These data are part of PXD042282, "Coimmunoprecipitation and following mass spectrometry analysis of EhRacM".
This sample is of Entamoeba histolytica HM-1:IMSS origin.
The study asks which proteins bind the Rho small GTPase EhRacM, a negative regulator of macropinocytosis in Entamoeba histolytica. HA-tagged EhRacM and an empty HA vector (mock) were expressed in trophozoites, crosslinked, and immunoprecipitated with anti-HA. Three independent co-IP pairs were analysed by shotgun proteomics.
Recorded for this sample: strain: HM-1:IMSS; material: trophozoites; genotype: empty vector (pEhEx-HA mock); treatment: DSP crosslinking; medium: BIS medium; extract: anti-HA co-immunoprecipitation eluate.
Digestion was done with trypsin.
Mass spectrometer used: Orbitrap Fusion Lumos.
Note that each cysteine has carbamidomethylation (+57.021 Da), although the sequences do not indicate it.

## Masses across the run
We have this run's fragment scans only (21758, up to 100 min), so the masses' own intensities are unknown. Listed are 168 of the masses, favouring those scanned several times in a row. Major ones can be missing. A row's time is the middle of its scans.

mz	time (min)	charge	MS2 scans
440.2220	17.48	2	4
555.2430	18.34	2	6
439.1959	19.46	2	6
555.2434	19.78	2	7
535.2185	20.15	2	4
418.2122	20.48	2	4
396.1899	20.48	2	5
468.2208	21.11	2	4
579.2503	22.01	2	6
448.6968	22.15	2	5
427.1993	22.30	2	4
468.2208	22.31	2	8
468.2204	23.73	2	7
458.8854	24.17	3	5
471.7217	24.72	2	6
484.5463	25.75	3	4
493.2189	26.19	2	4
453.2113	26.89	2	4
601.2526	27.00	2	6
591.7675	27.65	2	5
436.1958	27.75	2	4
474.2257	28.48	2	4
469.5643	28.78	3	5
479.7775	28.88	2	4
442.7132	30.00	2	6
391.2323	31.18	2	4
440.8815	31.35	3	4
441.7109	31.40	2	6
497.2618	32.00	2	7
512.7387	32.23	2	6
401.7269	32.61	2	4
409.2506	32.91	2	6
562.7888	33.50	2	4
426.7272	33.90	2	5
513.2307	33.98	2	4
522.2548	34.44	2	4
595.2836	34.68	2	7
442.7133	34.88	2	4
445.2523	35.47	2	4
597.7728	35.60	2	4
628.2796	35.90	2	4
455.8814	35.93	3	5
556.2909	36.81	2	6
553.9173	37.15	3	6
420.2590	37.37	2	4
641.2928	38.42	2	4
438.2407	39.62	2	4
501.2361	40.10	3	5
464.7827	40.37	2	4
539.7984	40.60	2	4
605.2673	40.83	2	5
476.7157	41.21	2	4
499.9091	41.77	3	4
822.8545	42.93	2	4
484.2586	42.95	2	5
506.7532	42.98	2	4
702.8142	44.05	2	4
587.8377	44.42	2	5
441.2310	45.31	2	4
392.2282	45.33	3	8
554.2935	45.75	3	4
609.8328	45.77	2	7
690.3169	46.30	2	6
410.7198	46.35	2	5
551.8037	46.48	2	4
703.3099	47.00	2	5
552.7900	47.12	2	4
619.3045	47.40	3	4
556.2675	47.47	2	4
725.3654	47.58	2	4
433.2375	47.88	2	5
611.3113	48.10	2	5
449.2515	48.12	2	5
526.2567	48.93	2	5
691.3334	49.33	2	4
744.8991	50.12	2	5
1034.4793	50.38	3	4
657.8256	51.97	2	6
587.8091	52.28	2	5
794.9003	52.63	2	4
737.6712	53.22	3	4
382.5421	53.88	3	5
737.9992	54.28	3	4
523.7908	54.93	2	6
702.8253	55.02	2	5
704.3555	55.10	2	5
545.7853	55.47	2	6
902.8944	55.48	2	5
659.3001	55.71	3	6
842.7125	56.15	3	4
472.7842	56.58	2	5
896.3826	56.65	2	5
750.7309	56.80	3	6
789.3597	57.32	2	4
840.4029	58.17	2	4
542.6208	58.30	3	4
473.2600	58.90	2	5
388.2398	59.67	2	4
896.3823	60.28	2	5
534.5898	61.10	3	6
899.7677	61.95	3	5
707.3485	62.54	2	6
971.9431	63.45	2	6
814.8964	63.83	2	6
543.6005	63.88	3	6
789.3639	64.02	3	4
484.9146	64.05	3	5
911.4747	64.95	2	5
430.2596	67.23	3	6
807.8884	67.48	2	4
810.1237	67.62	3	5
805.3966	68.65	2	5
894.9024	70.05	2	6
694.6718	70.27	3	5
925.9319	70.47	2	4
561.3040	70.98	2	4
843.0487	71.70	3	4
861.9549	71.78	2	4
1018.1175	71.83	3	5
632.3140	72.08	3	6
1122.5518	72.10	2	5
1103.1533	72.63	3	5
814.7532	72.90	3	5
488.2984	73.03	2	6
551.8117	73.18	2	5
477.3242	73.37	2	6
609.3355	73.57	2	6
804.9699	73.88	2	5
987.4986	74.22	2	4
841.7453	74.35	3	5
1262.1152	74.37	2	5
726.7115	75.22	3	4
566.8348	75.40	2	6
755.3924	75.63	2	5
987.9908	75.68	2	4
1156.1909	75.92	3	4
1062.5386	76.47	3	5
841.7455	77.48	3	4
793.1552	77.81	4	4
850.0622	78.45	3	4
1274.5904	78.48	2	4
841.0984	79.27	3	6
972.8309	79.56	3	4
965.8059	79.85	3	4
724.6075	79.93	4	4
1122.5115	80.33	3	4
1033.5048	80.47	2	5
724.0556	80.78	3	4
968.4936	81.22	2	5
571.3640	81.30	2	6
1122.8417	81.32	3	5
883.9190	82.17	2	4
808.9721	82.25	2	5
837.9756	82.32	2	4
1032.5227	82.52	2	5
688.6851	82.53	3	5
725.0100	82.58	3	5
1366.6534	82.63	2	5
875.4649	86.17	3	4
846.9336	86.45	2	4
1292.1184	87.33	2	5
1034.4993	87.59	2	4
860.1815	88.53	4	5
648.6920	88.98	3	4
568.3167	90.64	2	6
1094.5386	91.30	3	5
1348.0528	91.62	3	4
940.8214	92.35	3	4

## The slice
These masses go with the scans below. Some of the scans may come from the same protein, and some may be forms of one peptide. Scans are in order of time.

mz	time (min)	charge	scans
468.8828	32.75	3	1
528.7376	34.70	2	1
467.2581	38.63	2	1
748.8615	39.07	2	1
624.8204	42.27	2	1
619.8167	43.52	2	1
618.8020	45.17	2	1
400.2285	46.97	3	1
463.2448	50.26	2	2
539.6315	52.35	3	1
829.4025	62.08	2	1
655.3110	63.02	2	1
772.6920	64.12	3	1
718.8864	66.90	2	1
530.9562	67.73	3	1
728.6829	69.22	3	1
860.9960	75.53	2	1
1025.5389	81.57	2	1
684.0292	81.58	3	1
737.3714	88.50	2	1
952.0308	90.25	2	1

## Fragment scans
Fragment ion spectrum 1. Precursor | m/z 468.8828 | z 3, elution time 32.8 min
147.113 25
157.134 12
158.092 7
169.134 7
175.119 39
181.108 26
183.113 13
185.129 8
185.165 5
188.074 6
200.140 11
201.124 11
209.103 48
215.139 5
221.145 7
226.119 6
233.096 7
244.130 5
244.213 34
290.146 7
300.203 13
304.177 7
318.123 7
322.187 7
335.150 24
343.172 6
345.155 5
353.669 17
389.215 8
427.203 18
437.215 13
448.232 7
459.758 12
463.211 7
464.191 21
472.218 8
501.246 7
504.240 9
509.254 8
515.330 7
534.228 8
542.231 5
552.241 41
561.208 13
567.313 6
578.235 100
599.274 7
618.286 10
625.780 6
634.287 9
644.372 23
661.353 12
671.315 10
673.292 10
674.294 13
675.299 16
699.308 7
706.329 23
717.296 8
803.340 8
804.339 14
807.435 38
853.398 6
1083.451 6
Likeliest peptide: HALDDFKNECR
Chance of being right: 0.99
Peak assignments:
- 578.24: y4
- 209.10: b2
- 552.24: b5
- 175.12: y1
- 181.11: a2
- 335.15: y2
- 706.33: y5
- 464.19: y3
- 427.20: y6^2
- 353.67: y5^2
- 437.22: b4
- 561.21: y4-NH3
- 157.13: internal-AL-CO
- 671.32: a6
- 634.29: y10^2
- 534.23: b5-H2O
- 185.13: internal-AL
- 463.21: precursor-NH3^3
- 699.31: b6
- 304.18: b3-H2O
- 158.09: y1-NH3
- 318.12: y2-NH3
- 322.19: b3
- 853.40: y6
- 625.78: y10-NH3^2
- 1083.45: y8
- 542.23: y8^2
- 345.16: y5-NH3^2

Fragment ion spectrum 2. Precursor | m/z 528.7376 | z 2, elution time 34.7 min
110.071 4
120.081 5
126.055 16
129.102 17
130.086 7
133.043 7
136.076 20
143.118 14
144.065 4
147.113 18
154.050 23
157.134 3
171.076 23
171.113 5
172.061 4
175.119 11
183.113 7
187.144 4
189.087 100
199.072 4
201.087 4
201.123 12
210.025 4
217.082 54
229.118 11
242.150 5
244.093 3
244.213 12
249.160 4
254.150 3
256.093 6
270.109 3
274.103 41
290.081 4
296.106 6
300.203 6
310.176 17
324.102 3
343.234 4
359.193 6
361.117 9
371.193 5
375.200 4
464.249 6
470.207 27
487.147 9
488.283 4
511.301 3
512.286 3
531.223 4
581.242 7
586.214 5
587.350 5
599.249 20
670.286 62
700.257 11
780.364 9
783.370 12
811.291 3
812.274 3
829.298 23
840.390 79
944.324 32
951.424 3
Likeliest peptide: SEGLAECYK
Chance of being right: 0.99
Peak assignments:
- 189.09: a2
- 840.39: y7
- 670.29: y5
- 217.08: b2
- 274.10: b3
- 470.21: y3
- 599.25: y4
- 136.08: immonium Y
- 147.11: y1
- 310.18: y2
- 129.10: y1-H2O
- 143.12: internal-GL-CO
- 783.37: y6
- 361.12: internal-AEC
- 133.04: immonium C(cam)
- 130.09: y1-NH3
- 581.24: y4-H2O
- 296.11: internal-CY-CO
- 256.09: b3-H2O
- 171.11: internal-GL
- 371.19: internal-EGLA
- 242.15: internal-GLA
- 201.09: internal-AE
- 290.08: internal-EC
- 199.07: b2-H2O
- 951.42: y8-H2O
- 324.10: internal-CY

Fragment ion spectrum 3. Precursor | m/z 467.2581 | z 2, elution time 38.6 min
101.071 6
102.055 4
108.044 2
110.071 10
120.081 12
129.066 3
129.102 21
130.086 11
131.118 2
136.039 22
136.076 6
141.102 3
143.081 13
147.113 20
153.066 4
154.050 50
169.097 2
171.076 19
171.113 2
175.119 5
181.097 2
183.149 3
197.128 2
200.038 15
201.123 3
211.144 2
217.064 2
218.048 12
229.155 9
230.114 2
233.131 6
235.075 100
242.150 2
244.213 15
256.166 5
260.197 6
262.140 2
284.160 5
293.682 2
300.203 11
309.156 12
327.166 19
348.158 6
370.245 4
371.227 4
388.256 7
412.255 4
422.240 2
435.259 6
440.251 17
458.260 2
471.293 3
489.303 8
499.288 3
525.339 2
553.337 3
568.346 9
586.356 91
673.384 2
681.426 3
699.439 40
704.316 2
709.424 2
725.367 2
Likeliest peptide: SM[+15.9949]IPTQLK
Chance of being right: 0.99
Peak assignments:
- 235.08: b2
- 586.36: y5
- 699.44: y6
- 129.10: y1-H2O
- 147.11: y1
- 171.08: b2-CH4SO
- 327.17: internal-PTQ
- 440.25: internal-IPTQ
- 309.16: internal-PTQ-H2O
- 130.09: y1-NH3
- 568.35: y5-H2O
- 489.30: y4
- 388.26: y3
- 435.26: precursor-CH4SO^2
- 101.07: immonium Q
- 260.20: y2
- 348.16: b3
- 284.16: b3-CH4SO
- 371.23: y3-NH3
- 370.25: y3-H2O
- 681.43: y6-H2O
- 471.29: y4-H2O
- 183.15: internal-IP-CO
- 211.14: internal-IP
- 230.11: internal-TQ
- 242.15: internal-QL
- 293.68: y5^2
- 217.06: b2-H2O

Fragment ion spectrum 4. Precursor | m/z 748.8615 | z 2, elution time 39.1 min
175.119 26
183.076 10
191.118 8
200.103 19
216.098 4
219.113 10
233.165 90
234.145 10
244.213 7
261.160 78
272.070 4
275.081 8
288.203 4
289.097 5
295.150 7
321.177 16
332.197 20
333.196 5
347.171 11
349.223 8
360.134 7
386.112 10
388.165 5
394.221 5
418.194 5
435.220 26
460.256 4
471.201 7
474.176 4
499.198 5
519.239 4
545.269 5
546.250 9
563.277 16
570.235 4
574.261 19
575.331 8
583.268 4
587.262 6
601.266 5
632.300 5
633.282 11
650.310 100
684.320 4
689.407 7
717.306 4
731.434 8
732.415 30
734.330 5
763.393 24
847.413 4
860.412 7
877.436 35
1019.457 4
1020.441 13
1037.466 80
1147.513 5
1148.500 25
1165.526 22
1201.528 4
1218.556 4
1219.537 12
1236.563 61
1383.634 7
Likeliest peptide: IFAQCNISQNSSK
Chance of being right: 0.99
Peak assignments:
- 650.31: y6
- 233.17: a2
- 1037.47: y9
- 261.16: b2
- 1236.56: y11
- 877.44: y8
- 435.22: y4
- 1148.50: y10-NH3
- 763.39: y7
- 1165.53: y10
- 332.20: b3
- 200.10: internal-AQ
- 574.26: y10-H2O^2
- 563.28: y5
- 321.18: y3
- 1020.44: y9-NH3
- 1219.54: y11-NH3
- 347.17: internal-FAQ
- 633.28: y6-NH3
- 234.15: y2
- 219.11: internal-FA
- 546.25: y5-NH3
- 275.08: internal-CN
- 191.12: internal-FA-CO
- 360.13: internal-AQC
- 1383.63: y12
- 860.41: y8-NH3
- 734.33: b6
- 388.17: internal-CNI
- 418.19: y4-NH3
- 1147.51: y10-H2O
- 289.10: internal-QC
- 545.27: y5-H2O
- 632.30: y6-H2O
- 474.18: internal-AQCN
- 583.27: y10^2
- 1019.46: y9-H2O
- 519.24: y9^2
- 847.41: b7
- 460.26: b4
- 216.10: internal-SQ
- 1218.56: y11-H2O
- 717.31: b6-NH3

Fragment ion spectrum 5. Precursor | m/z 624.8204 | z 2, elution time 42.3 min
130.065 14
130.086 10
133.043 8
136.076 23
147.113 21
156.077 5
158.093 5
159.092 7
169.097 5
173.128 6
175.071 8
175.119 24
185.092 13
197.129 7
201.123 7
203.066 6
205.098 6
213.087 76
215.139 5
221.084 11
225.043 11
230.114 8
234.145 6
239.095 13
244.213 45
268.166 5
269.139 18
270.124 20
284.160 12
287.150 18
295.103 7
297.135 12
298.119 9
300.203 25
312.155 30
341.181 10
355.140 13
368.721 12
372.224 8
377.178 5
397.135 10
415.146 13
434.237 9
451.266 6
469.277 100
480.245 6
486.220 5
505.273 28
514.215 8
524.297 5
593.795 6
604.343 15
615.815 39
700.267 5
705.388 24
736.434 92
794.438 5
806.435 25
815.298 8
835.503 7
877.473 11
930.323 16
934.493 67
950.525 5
Likeliest peptide: QWGATTVAATSR
Chance of being right: 0.99
Peak assignments:
- 934.49: y10
- 615.82: precursor-H2O^2
- 505.27: y5
- 806.44: y8
- 705.39: y7
- 175.12: y1
- 287.15: a2
- 604.34: y6
- 355.14: b3-NH3
- 297.14: b2-H2O
- 877.47: y9
- 434.24: y4
- 298.12: b2-NH3
- 230.11: internal-GAT
- 159.09: immonium W
- 158.09: y1-NH3

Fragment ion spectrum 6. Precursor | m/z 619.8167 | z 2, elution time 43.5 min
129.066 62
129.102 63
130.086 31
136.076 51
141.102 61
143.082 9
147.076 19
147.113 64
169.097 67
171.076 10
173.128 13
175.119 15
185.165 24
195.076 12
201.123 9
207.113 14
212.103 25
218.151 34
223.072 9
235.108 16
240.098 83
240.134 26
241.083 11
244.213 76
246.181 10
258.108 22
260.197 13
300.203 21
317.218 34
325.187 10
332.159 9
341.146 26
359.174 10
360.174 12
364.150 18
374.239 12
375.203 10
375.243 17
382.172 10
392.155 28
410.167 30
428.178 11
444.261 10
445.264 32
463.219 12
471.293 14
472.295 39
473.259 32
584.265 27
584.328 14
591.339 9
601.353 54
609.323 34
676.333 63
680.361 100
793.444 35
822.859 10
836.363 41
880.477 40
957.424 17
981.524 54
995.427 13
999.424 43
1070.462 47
Likeliest peptide: EQTSIAYEVAK
Chance of being right: 0.99
Peak assignments:
- 680.36: y6
- 240.10: b2-H2O
- 147.11: y1
- 129.10: y1-H2O
- 981.52: y9
- 136.08: immonium Y
- 880.48: y8
- 793.44: y7
- 317.22: y3
- 609.32: y5
- 218.15: y2
- 130.09: y1-NH3
- 341.15: b3-H2O
- 258.11: b2
- 364.15: internal-AYE
- 463.22: internal-AYEV
- 241.08: b2-NH3
- 428.18: b4-H2O
- 201.12: y2-NH3

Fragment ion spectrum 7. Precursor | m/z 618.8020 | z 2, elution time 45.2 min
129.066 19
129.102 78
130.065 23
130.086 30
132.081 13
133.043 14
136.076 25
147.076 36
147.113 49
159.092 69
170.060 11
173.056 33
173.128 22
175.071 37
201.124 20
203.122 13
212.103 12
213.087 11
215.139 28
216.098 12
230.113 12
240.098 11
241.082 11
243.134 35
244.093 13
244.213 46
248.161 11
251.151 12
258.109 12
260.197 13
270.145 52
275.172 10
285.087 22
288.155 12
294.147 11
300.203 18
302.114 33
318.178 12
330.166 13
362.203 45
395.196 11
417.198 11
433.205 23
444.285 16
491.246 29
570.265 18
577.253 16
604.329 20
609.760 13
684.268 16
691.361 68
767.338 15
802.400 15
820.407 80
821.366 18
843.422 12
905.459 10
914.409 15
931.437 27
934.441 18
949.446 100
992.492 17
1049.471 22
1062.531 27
Likeliest peptide: SSLEESLESQK
Chance of being right: 0.99
Peak assignments:
- 949.45: y8
- 820.41: y7
- 129.10: y1-H2O
- 691.36: y6
- 270.15: b3-H2O
- 147.11: y1
- 362.20: y3
- 175.07: b2
- 147.08: a2
- 243.13: internal-LE
- 130.09: y1-NH3
- 491.25: y4
- 215.14: internal-LE-CO
- 931.44: y8-H2O
- 1062.53: y9
- 173.13: internal-SL-CO
- 604.33: y5
- 201.12: internal-SL
- 802.40: y7-H2O
- 330.17: internal-SLE
- 216.10: internal-SQ
- 288.16: b3
- 417.20: b4
- 275.17: y2

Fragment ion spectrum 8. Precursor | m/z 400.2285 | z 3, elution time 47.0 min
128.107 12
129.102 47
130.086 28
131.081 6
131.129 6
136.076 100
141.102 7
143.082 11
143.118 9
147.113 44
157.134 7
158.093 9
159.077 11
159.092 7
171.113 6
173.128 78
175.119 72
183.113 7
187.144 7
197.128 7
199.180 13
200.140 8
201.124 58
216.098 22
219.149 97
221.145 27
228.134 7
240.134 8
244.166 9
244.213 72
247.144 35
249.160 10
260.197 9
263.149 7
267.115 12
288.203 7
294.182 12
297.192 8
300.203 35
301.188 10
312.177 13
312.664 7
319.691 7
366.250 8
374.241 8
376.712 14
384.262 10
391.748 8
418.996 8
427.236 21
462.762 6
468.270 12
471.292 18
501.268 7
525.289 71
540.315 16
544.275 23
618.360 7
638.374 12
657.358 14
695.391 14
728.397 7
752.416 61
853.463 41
Likeliest peptide: VFVTGGLGGVHR
Chance of being right: 0.99
Peak assignments:
- 219.15: a2
- 175.12: y1
- 525.29: y5
- 752.42: y8
- 853.46: y9
- 247.14: b2
- 216.10: internal-TGG
- 427.24: y9^2
- 376.71: y8^2
- 695.39: y7
- 312.18: y2
- 468.27: y4
- 638.37: y6
- 158.09: y1-NH3
- 263.15: y5^2
- 228.13: internal-GGL
- 319.69: y6^2

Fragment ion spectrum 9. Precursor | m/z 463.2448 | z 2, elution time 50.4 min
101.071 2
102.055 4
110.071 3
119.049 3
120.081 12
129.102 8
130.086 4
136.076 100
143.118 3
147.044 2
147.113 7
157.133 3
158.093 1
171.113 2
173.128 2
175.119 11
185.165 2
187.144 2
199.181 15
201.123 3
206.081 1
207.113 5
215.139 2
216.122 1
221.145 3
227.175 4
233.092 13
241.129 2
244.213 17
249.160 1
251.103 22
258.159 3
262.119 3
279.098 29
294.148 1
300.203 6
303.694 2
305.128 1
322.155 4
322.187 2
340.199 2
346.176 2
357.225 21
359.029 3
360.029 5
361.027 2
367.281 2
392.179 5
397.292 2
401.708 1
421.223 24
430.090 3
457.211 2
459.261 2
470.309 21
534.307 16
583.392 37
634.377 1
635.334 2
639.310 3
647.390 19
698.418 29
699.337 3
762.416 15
Likeliest peptide: YDLIVM[+15.9949]R
Chance of being right: 0.99
Peak assignments:
- 136.08: immonium Y
- 583.39: y5-CH4SO
- 279.10: b2
- 698.42: y6-CH4SO
- 421.22: y3
- 251.10: a2
- 470.31: y4-CH4SO
- 357.23: y3-CH4SO
- 647.39: y5
- 534.31: y4
- 762.42: y6
- 199.18: internal-LI-CO
- 175.12: y1
- 392.18: b3
- 322.16: y2
- 227.18: internal-LI
- 305.13: y2-NH3
- 158.09: y1-NH3

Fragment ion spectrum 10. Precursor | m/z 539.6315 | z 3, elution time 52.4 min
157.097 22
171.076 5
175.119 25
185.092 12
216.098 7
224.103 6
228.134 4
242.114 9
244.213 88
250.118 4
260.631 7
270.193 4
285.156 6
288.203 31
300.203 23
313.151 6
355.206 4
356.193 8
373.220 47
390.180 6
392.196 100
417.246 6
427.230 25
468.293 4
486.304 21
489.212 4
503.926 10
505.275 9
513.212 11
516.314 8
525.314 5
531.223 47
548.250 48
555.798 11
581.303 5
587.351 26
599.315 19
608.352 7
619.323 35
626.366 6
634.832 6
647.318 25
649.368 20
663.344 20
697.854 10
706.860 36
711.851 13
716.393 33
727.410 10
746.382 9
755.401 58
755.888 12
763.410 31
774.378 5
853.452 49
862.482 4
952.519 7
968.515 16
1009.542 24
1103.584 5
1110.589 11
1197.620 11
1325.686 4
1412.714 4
Likeliest peptide: RPTIGTEVNYLPTR
Chance of being right: 0.99
Peak assignments:
- 755.40: b7
- 373.22: y3
- 763.41: y6
- 175.12: y1
- 486.30: y4
- 649.37: y5
- 968.52: b9
- 727.41: a7
- 746.38: y6-NH3
- 356.19: y3-NH3
- 608.35: b6-H2O
- 626.37: b6
- 525.31: b5
- 862.48: y7
- 468.29: b4
- 355.21: b3

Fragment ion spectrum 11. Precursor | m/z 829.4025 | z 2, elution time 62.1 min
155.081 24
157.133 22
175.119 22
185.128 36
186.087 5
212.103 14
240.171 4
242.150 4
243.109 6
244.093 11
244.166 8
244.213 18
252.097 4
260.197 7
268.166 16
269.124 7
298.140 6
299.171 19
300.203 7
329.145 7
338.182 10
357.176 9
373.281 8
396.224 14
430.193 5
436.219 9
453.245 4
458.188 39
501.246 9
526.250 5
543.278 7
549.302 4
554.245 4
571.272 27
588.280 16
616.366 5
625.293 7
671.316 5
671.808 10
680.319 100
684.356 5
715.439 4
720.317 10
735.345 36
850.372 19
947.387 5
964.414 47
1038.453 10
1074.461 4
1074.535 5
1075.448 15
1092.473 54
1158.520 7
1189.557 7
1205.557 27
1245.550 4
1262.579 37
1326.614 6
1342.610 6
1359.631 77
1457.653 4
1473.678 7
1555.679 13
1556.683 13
Likeliest peptide: LANPGLQNDFSYYR
Chance of being right: 0.99
Peak assignments:
- 680.32: y11^2
- 1359.63: y11
- 1092.47: y8
- 964.41: y7
- 1262.58: y10
- 735.35: y5
- 185.13: b2
- 1205.56: y9
- 155.08: internal-PG
- 157.13: a2
- 175.12: y1
- 299.17: b3
- 850.37: y6
- 588.28: y4
- 268.17: internal-PGL
- 1075.45: y8-NH3
- 212.10: internal-NP
- 396.22: b4
- 338.18: y2
- 671.81: y11-NH3^2
- 501.25: y3
- 436.22: b5-NH3
- 625.29: internal-PGLQND
- 1473.68: y12
- 269.12: internal-NPG
- 1342.61: y11-NH3
- 243.11: internal-QN
- 671.32: y11-H2O^2
- 947.39: y7-NH3
- 186.09: internal-AN
- 453.25: b5
- 1245.55: y10-NH3
- 1074.46: y8-H2O
- 549.30: b6-NH3
- 242.15: internal-LQ

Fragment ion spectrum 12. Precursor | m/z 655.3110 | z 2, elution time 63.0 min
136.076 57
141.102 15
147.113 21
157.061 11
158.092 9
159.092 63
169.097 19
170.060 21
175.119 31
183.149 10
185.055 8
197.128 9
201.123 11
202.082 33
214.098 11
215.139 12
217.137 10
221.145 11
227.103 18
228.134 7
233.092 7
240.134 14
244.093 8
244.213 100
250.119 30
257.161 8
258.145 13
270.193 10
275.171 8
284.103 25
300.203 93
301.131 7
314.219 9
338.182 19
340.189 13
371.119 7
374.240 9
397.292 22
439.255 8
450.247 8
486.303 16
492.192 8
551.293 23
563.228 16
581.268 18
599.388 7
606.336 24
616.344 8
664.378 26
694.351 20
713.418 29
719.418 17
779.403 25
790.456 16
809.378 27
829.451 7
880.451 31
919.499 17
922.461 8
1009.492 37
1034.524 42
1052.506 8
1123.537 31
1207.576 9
Likeliest peptide: WNETDLTQFR
Chance of being right: 0.99
Peak assignments:
- 159.09: immonium W
- 1009.49: y8
- 880.45: y7
- 1123.54: y9
- 175.12: y1
- 664.38: y5
- 779.40: y6
- 284.10: b2-NH3
- 551.29: y4
- 158.09: y1-NH3
- 450.25: y3
- 301.13: b2

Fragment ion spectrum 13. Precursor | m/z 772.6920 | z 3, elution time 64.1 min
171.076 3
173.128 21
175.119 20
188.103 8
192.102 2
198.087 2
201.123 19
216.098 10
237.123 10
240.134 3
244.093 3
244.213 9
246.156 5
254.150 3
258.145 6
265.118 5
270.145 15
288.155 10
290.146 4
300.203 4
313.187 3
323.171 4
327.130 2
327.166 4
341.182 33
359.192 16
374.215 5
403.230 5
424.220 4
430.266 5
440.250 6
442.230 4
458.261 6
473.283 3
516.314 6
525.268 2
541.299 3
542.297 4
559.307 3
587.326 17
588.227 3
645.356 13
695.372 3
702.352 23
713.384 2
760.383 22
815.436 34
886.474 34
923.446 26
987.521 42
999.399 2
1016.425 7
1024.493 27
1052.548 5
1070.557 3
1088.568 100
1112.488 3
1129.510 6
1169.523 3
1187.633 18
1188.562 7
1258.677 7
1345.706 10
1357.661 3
Likeliest peptide: NTENEKNEGLYTYDELLDR
Chance of being right: 0.99
Peak assignments:
- 1024.49: y8
- 923.45: y7
- 760.38: y6
- 175.12: y1
- 645.36: y5
- 216.10: b2
- 188.10: a2
- 1016.43: b9
- 516.31: y4
- 1129.51: b10
- 403.23: y3
- 290.15: y2
- 1112.49: b10-NH3
- 1357.66: y11
- 588.23: b5
- 198.09: b2-H2O
- 999.40: b9-NH3
- 327.13: b3-H2O
Likely also present: SLSAVTTALDNVQAR/2 at m/z 773.42, with b2 201.12, y2 246.16, b3 288.16, b4 359.19, y3 374.22, b5 458.26, y4 473.28, b6 559.31, y5 587.33, y6 702.35, y7 815.44, y8 886.47, y9 987.52, y10 1088.57, y11 1187.63, y12 1258.68, y13 1345.71

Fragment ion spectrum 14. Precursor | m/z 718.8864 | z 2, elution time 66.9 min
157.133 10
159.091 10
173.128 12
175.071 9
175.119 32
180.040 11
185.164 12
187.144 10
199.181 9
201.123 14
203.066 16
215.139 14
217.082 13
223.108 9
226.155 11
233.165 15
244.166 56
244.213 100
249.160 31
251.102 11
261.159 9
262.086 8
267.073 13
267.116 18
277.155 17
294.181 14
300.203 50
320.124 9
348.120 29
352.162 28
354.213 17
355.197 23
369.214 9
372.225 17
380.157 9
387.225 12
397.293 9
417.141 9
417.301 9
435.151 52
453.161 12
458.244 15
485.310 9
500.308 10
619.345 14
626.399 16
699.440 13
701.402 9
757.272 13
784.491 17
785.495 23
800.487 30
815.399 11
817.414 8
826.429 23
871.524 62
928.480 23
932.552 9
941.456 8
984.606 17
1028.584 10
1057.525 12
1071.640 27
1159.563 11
Likeliest peptide: DSYSIATTLIQPK
Chance of being right: 0.99
Peak assignments:
- 871.52: y8
- 244.17: y2
- 435.15: b4-H2O
- 800.49: y7
- 348.12: b3-H2O
- 1071.64: y10
- 355.20: y3-NH3
- 372.23: y3
- 354.21: y3-H2O
- 984.61: y9
- 203.07: b2
- 699.44: y6
- 453.16: b4
- 387.23: internal-IATT
- 226.16: y2-H2O
- 175.07: a2
- 485.31: y4

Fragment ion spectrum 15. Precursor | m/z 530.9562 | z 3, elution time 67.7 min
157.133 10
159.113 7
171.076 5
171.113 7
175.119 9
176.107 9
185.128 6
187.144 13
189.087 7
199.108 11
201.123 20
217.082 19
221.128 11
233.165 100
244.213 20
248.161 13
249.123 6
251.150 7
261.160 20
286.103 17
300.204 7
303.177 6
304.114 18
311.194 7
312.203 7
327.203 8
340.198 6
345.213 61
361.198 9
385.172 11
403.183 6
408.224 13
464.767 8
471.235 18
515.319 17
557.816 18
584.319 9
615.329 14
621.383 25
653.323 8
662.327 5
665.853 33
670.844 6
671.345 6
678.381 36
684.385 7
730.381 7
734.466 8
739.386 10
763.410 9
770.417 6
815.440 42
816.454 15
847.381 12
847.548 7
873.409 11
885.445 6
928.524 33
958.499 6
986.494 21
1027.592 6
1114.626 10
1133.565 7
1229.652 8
Likeliest peptide: LFTDSVLHYGLPTK
Chance of being right: 0.99
Peak assignments:
- 233.17: a2
- 345.21: y3
- 815.44: y7
- 678.38: y6
- 928.52: y8
- 665.85: y12^2
- 261.16: b2
- 217.08: internal-TD
- 557.82: y10^2
- 471.24: internal-LHYG
- 304.11: internal-TDS
- 515.32: y5
- 286.10: internal-TDS-H2O
- 615.33: y11^2
- 248.16: y2
- 408.22: y7^2
- 221.13: internal-FT-CO
- 199.11: internal-PT
- 1114.63: y10
- 739.39: y13^2
- 1229.65: y11
- 327.20: y3-H2O
- 464.77: y8^2
- 1133.57: b10
- 171.11: internal-GL
- 730.38: y13-H2O^2
- 189.09: internal-TD-CO
- 251.15: internal-LH
- 403.18: internal-TDSV
- 249.12: internal-FT
- 1027.59: y9

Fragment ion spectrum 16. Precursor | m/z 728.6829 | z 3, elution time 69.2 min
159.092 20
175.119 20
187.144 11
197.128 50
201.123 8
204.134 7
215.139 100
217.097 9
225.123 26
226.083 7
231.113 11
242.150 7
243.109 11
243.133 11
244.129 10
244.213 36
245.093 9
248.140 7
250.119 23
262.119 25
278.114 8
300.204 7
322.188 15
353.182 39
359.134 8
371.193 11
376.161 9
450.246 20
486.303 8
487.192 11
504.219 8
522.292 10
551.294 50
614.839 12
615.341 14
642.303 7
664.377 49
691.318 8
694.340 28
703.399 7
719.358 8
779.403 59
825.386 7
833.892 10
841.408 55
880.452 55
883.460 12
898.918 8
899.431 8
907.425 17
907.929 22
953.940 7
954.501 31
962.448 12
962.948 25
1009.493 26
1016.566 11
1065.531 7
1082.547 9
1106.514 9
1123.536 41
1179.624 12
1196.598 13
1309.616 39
Compared with scan 12, the neutral mass is about 874.42 Da heavier. Recurring here: that scan's y1, y3, y4, y5, y6, y7, y8 and y9.
Likeliest peptide: EIQFNDKWNETDLTQFR
Chance of being right: 0.99
Peak assignments:
- 215.14: a2
- 779.40: y6
- 880.45: y7
- 551.29: y4
- 664.38: y5
- 1123.54: y9
- 353.18: b3-H2O
- 1309.62: y10
- 1009.49: y8
- 225.12: b2-H2O
- 962.95: y15-NH3^2
- 262.12: internal-FN
- 907.93: y14^2 13C
- 175.12: y1
- 159.09: immonium W
- 450.25: y3
- 907.43: y14^2
- 322.19: y2
- 962.45: y15-H2O^2
- 243.13: b2
- 371.19: b3
- 833.89: y13^2
- 244.13: internal-DK
- 1106.51: y9-NH3
- 898.92: y14-NH3^2
- 719.36: y11^2
- 242.15: internal-IQ
- 825.39: y13-NH3^2

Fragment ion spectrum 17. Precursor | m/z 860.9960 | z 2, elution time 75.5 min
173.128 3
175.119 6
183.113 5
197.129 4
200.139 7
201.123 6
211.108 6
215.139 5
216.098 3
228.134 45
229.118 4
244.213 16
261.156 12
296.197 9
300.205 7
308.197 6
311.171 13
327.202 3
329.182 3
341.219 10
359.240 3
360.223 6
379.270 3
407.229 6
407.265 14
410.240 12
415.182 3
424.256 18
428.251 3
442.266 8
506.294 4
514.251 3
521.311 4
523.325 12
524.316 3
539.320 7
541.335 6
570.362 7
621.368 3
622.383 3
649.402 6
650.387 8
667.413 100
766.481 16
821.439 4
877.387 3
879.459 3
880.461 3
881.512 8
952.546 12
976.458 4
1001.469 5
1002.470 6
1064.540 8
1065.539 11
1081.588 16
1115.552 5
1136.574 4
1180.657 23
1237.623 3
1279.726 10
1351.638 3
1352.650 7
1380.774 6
Likeliest peptide: LNLTVVEADVPPLVNK
Chance of being right: 0.99
Peak assignments:
- 667.41: y6
- 228.13: b2
- 1180.66: y11
- 424.26: b4-H2O
- 1081.59: y10
- 766.48: y7
- 407.27: internal-VPPL
- 311.17: internal-NLT-H2O
- 523.33: b5-H2O
- 261.16: y2
- 952.55: y9
- 341.22: b3
- 1279.73: y12
- 442.27: b4
- 881.51: y8
- 650.39: y6-NH3
- 570.36: y5
- 200.14: a2
- 201.12: internal-TV
- 1380.77: y13
- 211.11: b2-NH3
- 360.22: y3
- 308.20: internal-PPL
- 541.34: b5
- 183.11: internal-TV-H2O
- 215.14: internal-LT
- 197.13: internal-VP
- 521.31: internal-PPLVN
- 229.12: internal-VE
- 428.25: internal-NLTV
- 329.18: internal-NLT
- 173.13: internal-TV-CO
- 415.18: internal-VEAD
- 327.20: internal-LVN
Likely also present: VDSHTVTFNLIDTAGQEEYVALR/3 at m/z 860.10, with y1 175.12, y3 359.24, y5 621.37, y7 879.46, b9 1001.47, y9 1064.54

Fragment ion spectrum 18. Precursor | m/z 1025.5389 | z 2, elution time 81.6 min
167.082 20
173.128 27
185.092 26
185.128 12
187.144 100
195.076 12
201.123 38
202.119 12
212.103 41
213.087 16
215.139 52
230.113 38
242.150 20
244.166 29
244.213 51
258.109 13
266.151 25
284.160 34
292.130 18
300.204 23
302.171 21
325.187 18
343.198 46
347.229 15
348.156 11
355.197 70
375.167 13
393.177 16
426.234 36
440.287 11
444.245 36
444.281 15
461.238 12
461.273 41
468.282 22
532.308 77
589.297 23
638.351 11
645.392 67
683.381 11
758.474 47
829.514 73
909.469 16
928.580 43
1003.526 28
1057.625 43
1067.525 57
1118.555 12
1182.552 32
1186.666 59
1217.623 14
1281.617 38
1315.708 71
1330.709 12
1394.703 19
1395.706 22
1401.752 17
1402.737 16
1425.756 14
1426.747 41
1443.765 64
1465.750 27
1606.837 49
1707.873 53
Likeliest peptide: TLQTYQEEEVALLANSLK
Chance of being right: 0.99
Peak assignments:
- 187.14: a2
- 532.31: y5
- 829.51: y8
- 1315.71: y12
- 645.39: y6
- 1443.77: y13
- 1186.67: y11
- 1707.87: y15
- 215.14: b2
- 1606.84: y14
- 758.47: y7
- 343.20: b3
- 928.58: y9
- 1057.63: y10
- 212.10: internal-QT-H2O
- 461.27: y4
- 1426.75: y13-NH3
- 201.12: internal-SL
- 230.11: internal-QT
- 444.25: b4
- 426.23: b4-H2O
- 173.13: internal-SL-CO
- 589.30: b5-H2O
- 242.15: internal-LQ
- 325.19: b3-H2O
- 292.13: internal-YQ
- 909.47: y16-H2O^2
- 393.18: internal-QTY
- 347.23: y3
- 1425.76: y13-H2O
- 375.17: internal-QTY-H2O
- 258.11: internal-QE
- 185.13: internal-AL
- 202.12: internal-QT-CO

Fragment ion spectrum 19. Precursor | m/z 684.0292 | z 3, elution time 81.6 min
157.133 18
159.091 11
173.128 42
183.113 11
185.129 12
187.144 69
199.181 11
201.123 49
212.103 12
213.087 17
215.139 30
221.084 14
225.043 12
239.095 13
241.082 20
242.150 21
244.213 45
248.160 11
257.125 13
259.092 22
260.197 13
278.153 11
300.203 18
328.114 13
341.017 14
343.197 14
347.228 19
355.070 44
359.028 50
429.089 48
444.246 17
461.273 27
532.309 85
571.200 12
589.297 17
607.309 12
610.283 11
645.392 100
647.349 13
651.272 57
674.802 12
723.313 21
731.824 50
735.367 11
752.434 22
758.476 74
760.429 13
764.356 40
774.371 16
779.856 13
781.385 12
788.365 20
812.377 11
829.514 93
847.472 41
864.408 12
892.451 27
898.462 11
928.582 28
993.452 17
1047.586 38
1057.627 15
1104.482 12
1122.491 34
The same neutral mass as scan 18, in a different charge state and at about the same time. Shared peaks include that scan's y3, y4, y5, y6, y7, y8, y9 and y10.
Likeliest peptide: TLQTYQEEEVALLANSLK
Chance of being right: 0.99
Peak assignments:
- 645.39: y6
- 829.51: y8
- 532.31: y5
- 758.48: y7
- 187.14: a2
- 201.12: internal-SL
- 173.13: internal-SL-CO
- 1122.49: b9
- 215.14: b2
- 928.58: y9
- 461.27: y4
- 259.09: internal-EE
- 242.15: internal-LQ
- 241.08: internal-EE-H2O
- 347.23: y3
- 157.13: internal-AL-CO
- 444.25: b4
- 993.45: b8
- 589.30: b5-H2O
- 1057.63: y10
- 343.20: b3
- 260.20: y2
- 185.13: internal-AL
- 1104.48: b9-H2O
- 607.31: b5
- 864.41: b7
- 183.11: internal-SL-H2O
- 735.37: b6

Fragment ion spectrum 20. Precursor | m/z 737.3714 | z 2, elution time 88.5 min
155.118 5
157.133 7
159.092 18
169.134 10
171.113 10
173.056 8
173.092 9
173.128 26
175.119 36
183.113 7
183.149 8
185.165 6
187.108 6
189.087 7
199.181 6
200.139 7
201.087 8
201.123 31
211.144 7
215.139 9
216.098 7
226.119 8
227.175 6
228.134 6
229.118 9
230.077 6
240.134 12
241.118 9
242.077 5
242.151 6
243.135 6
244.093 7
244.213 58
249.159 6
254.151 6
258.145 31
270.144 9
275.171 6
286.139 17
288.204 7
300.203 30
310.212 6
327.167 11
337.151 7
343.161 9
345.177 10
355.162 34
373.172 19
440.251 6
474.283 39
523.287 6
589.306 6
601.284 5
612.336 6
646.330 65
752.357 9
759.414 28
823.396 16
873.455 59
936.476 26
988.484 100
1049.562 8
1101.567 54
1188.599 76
Likeliest peptide: N[+0.9840]GLSLDNLGDWLR
Chance of being right: 0.98
Peak assignments:
- 988.48: y8
- 1188.60: y10
- 646.33: y5
- 873.46: y7
- 1101.57: y9
- 474.28: y3
- 175.12: y1
- 355.16: b4-H2O
- 201.12: internal-LS
- 258.15: a3
- 759.41: y6
- 173.13: internal-LS-CO
- 373.17: b4
- 159.09: immonium W
- 286.14: b3
- 171.11: internal-GL
- 345.18: a4
- 229.12: internal-LD
- 343.16: internal-LDN
- 173.06: b2
- 288.20: y2
- 183.11: internal-LS-H2O
- 200.14: internal-NL-CO
- 230.08: internal-DN
- 228.13: internal-NL
- 589.31: y4
- 601.28: b6

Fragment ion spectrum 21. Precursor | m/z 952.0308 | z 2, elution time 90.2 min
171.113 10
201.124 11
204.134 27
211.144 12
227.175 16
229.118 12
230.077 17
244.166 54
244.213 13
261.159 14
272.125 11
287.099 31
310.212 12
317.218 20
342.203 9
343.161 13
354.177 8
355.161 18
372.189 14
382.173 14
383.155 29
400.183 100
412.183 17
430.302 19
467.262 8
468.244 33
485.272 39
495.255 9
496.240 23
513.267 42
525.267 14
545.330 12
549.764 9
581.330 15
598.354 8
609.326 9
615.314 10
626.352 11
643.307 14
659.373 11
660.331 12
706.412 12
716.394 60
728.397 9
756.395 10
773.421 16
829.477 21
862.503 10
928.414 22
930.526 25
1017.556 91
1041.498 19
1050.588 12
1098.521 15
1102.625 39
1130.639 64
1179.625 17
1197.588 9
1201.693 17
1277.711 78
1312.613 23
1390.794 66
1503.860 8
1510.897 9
Likeliest peptide: IGNDILFISTIGNDLLGK
Chance of being right: 0.99
Peak assignments:
- 400.18: b4
- 1017.56: y10
- 1277.71: y12
- 1390.79: y13
- 1130.64: y11
- 716.39: y7
- 513.27: b5
- 485.27: a5
- 287.10: internal-GND
- 383.16: b4-NH3
- 204.13: y2
- 930.53: y9
- 496.24: b5-NH3
- 829.48: y8
- 317.22: y3
- 430.30: y4
- 230.08: internal-ND
- 227.18: internal-IL
- 773.42: b7
- 261.16: internal-LF
- 382.17: b4-H2O
- 372.19: a4
- 343.16: internal-NDI
- 229.12: internal-DI
- 545.33: y5
- 659.37: y6
- 201.12: internal-IS
- 626.35: b6
- 756.40: b7-NH3
- 171.11: b2
- 609.33: b6-NH3
- 342.20: internal-DIL
- 495.26: b5-H2O
- 598.35: a6

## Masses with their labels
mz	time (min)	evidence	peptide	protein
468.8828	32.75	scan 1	HALDDFKNECR	V-type proton ATPase subunit C (C4LV20)
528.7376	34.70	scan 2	SEGLAECYK	V-type proton ATPase subunit C (C4LV20)
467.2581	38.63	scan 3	SM[+15.9949]IPTQLK	V-type proton ATPase subunit C (C4LV20)
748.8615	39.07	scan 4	IFAQCNISQNSSK	Translation initiation factor 2 beta subunit, putative (C4LSD9)
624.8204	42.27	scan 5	QWGATTVAATSR	Carbohydrate kinase PfkB domain-containing protein (C4M9D1)
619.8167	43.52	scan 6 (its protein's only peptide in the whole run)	EQTSIAYEVAK	Uncharacterized protein (C4M3A6) (rests on one peptide)
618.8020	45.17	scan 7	SSLEESLESQK	V-type proton ATPase subunit C (C4LV20)
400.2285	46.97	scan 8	VFVTGGLGGVHR	Carbohydrate kinase PfkB domain-containing protein (C4M9D1)
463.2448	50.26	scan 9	YDLIVM[+15.9949]R	V-type proton ATPase subunit C (C4LV20)
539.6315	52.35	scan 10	RPTIGTEVNYLPTR	V-type proton ATPase subunit C (C4LV20)
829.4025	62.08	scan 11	LANPGLQNDFSYYR	CYRIA/CYRIB Rac1 binding domain-containing protein (C4LXG8)
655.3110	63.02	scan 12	WNETDLTQFR	V-type proton ATPase subunit C (C4LV20)
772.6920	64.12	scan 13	NTENEKNEGLYTYDELLDR	Translation initiation factor 2 beta subunit, putative (C4LSD9)
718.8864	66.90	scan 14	DSYSIATTLIQPK	TBC1 domain family member 23 (C4LVY9)
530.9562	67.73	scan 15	LFTDSVLHYGLPTK	V-type proton ATPase subunit C (C4LV20)
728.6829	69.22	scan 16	EIQFNDKWNETDLTQFR	V-type proton ATPase subunit C (C4LV20)
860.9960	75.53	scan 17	LNLTVVEADVPPLVNK	TBC1 domain family member 23 (C4LVY9)
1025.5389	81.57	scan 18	TLQTYQEEEVALLANSLK	CYRIA/CYRIB Rac1 binding domain-containing protein (C4LXG8)
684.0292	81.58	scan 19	TLQTYQEEEVALLANSLK	CYRIA/CYRIB Rac1 binding domain-containing protein (C4LXG8)
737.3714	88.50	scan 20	N[+0.9840]GLSLDNLGDWLR	CYRIA/CYRIB Rac1 binding domain-containing protein (C4LXG8)
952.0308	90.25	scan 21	IGNDILFISTIGNDLLGK	Carbohydrate kinase PfkB domain-containing protein (C4M9D1)

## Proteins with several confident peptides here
- Scans 1, 2, 3, 7, 9, 10, 12, 15 and 16: 9 peptides of V-type proton ATPase subunit C (EHI_092600, C4LV20). These scans cover residues 31-47, 85-101, 226-236, 257-267, 293-313 and 330-343 of its 378 residues.
- Scans 4 and 13: 2 peptides of Translation initiation factor 2 beta subunit, putative (EHI_153480, C4LSD9). These scans cover residues 51-82 of its 201 residues.
- Scans 5, 8 and 21: 3 peptides of Carbohydrate kinase PfkB domain-containing protein (EHI_149860, C4M9D1). These scans cover residues 155-166, 175-186 and 419-436 of its 691 residues.
- Scans 11, 18, 19 and 20: 3 peptides of CYRIA/CYRIB Rac1 binding domain-containing protein (EHI_131000, C4LXG8). These scans cover residues 135-148, 196-208 and 262-279 of its 299 residues.
- Scans 14 and 17: 2 peptides of TBC1 domain family member 23 (EHI_126040, C4LVY9). These scans cover residues 21-36 and 52-64 of its 703 residues.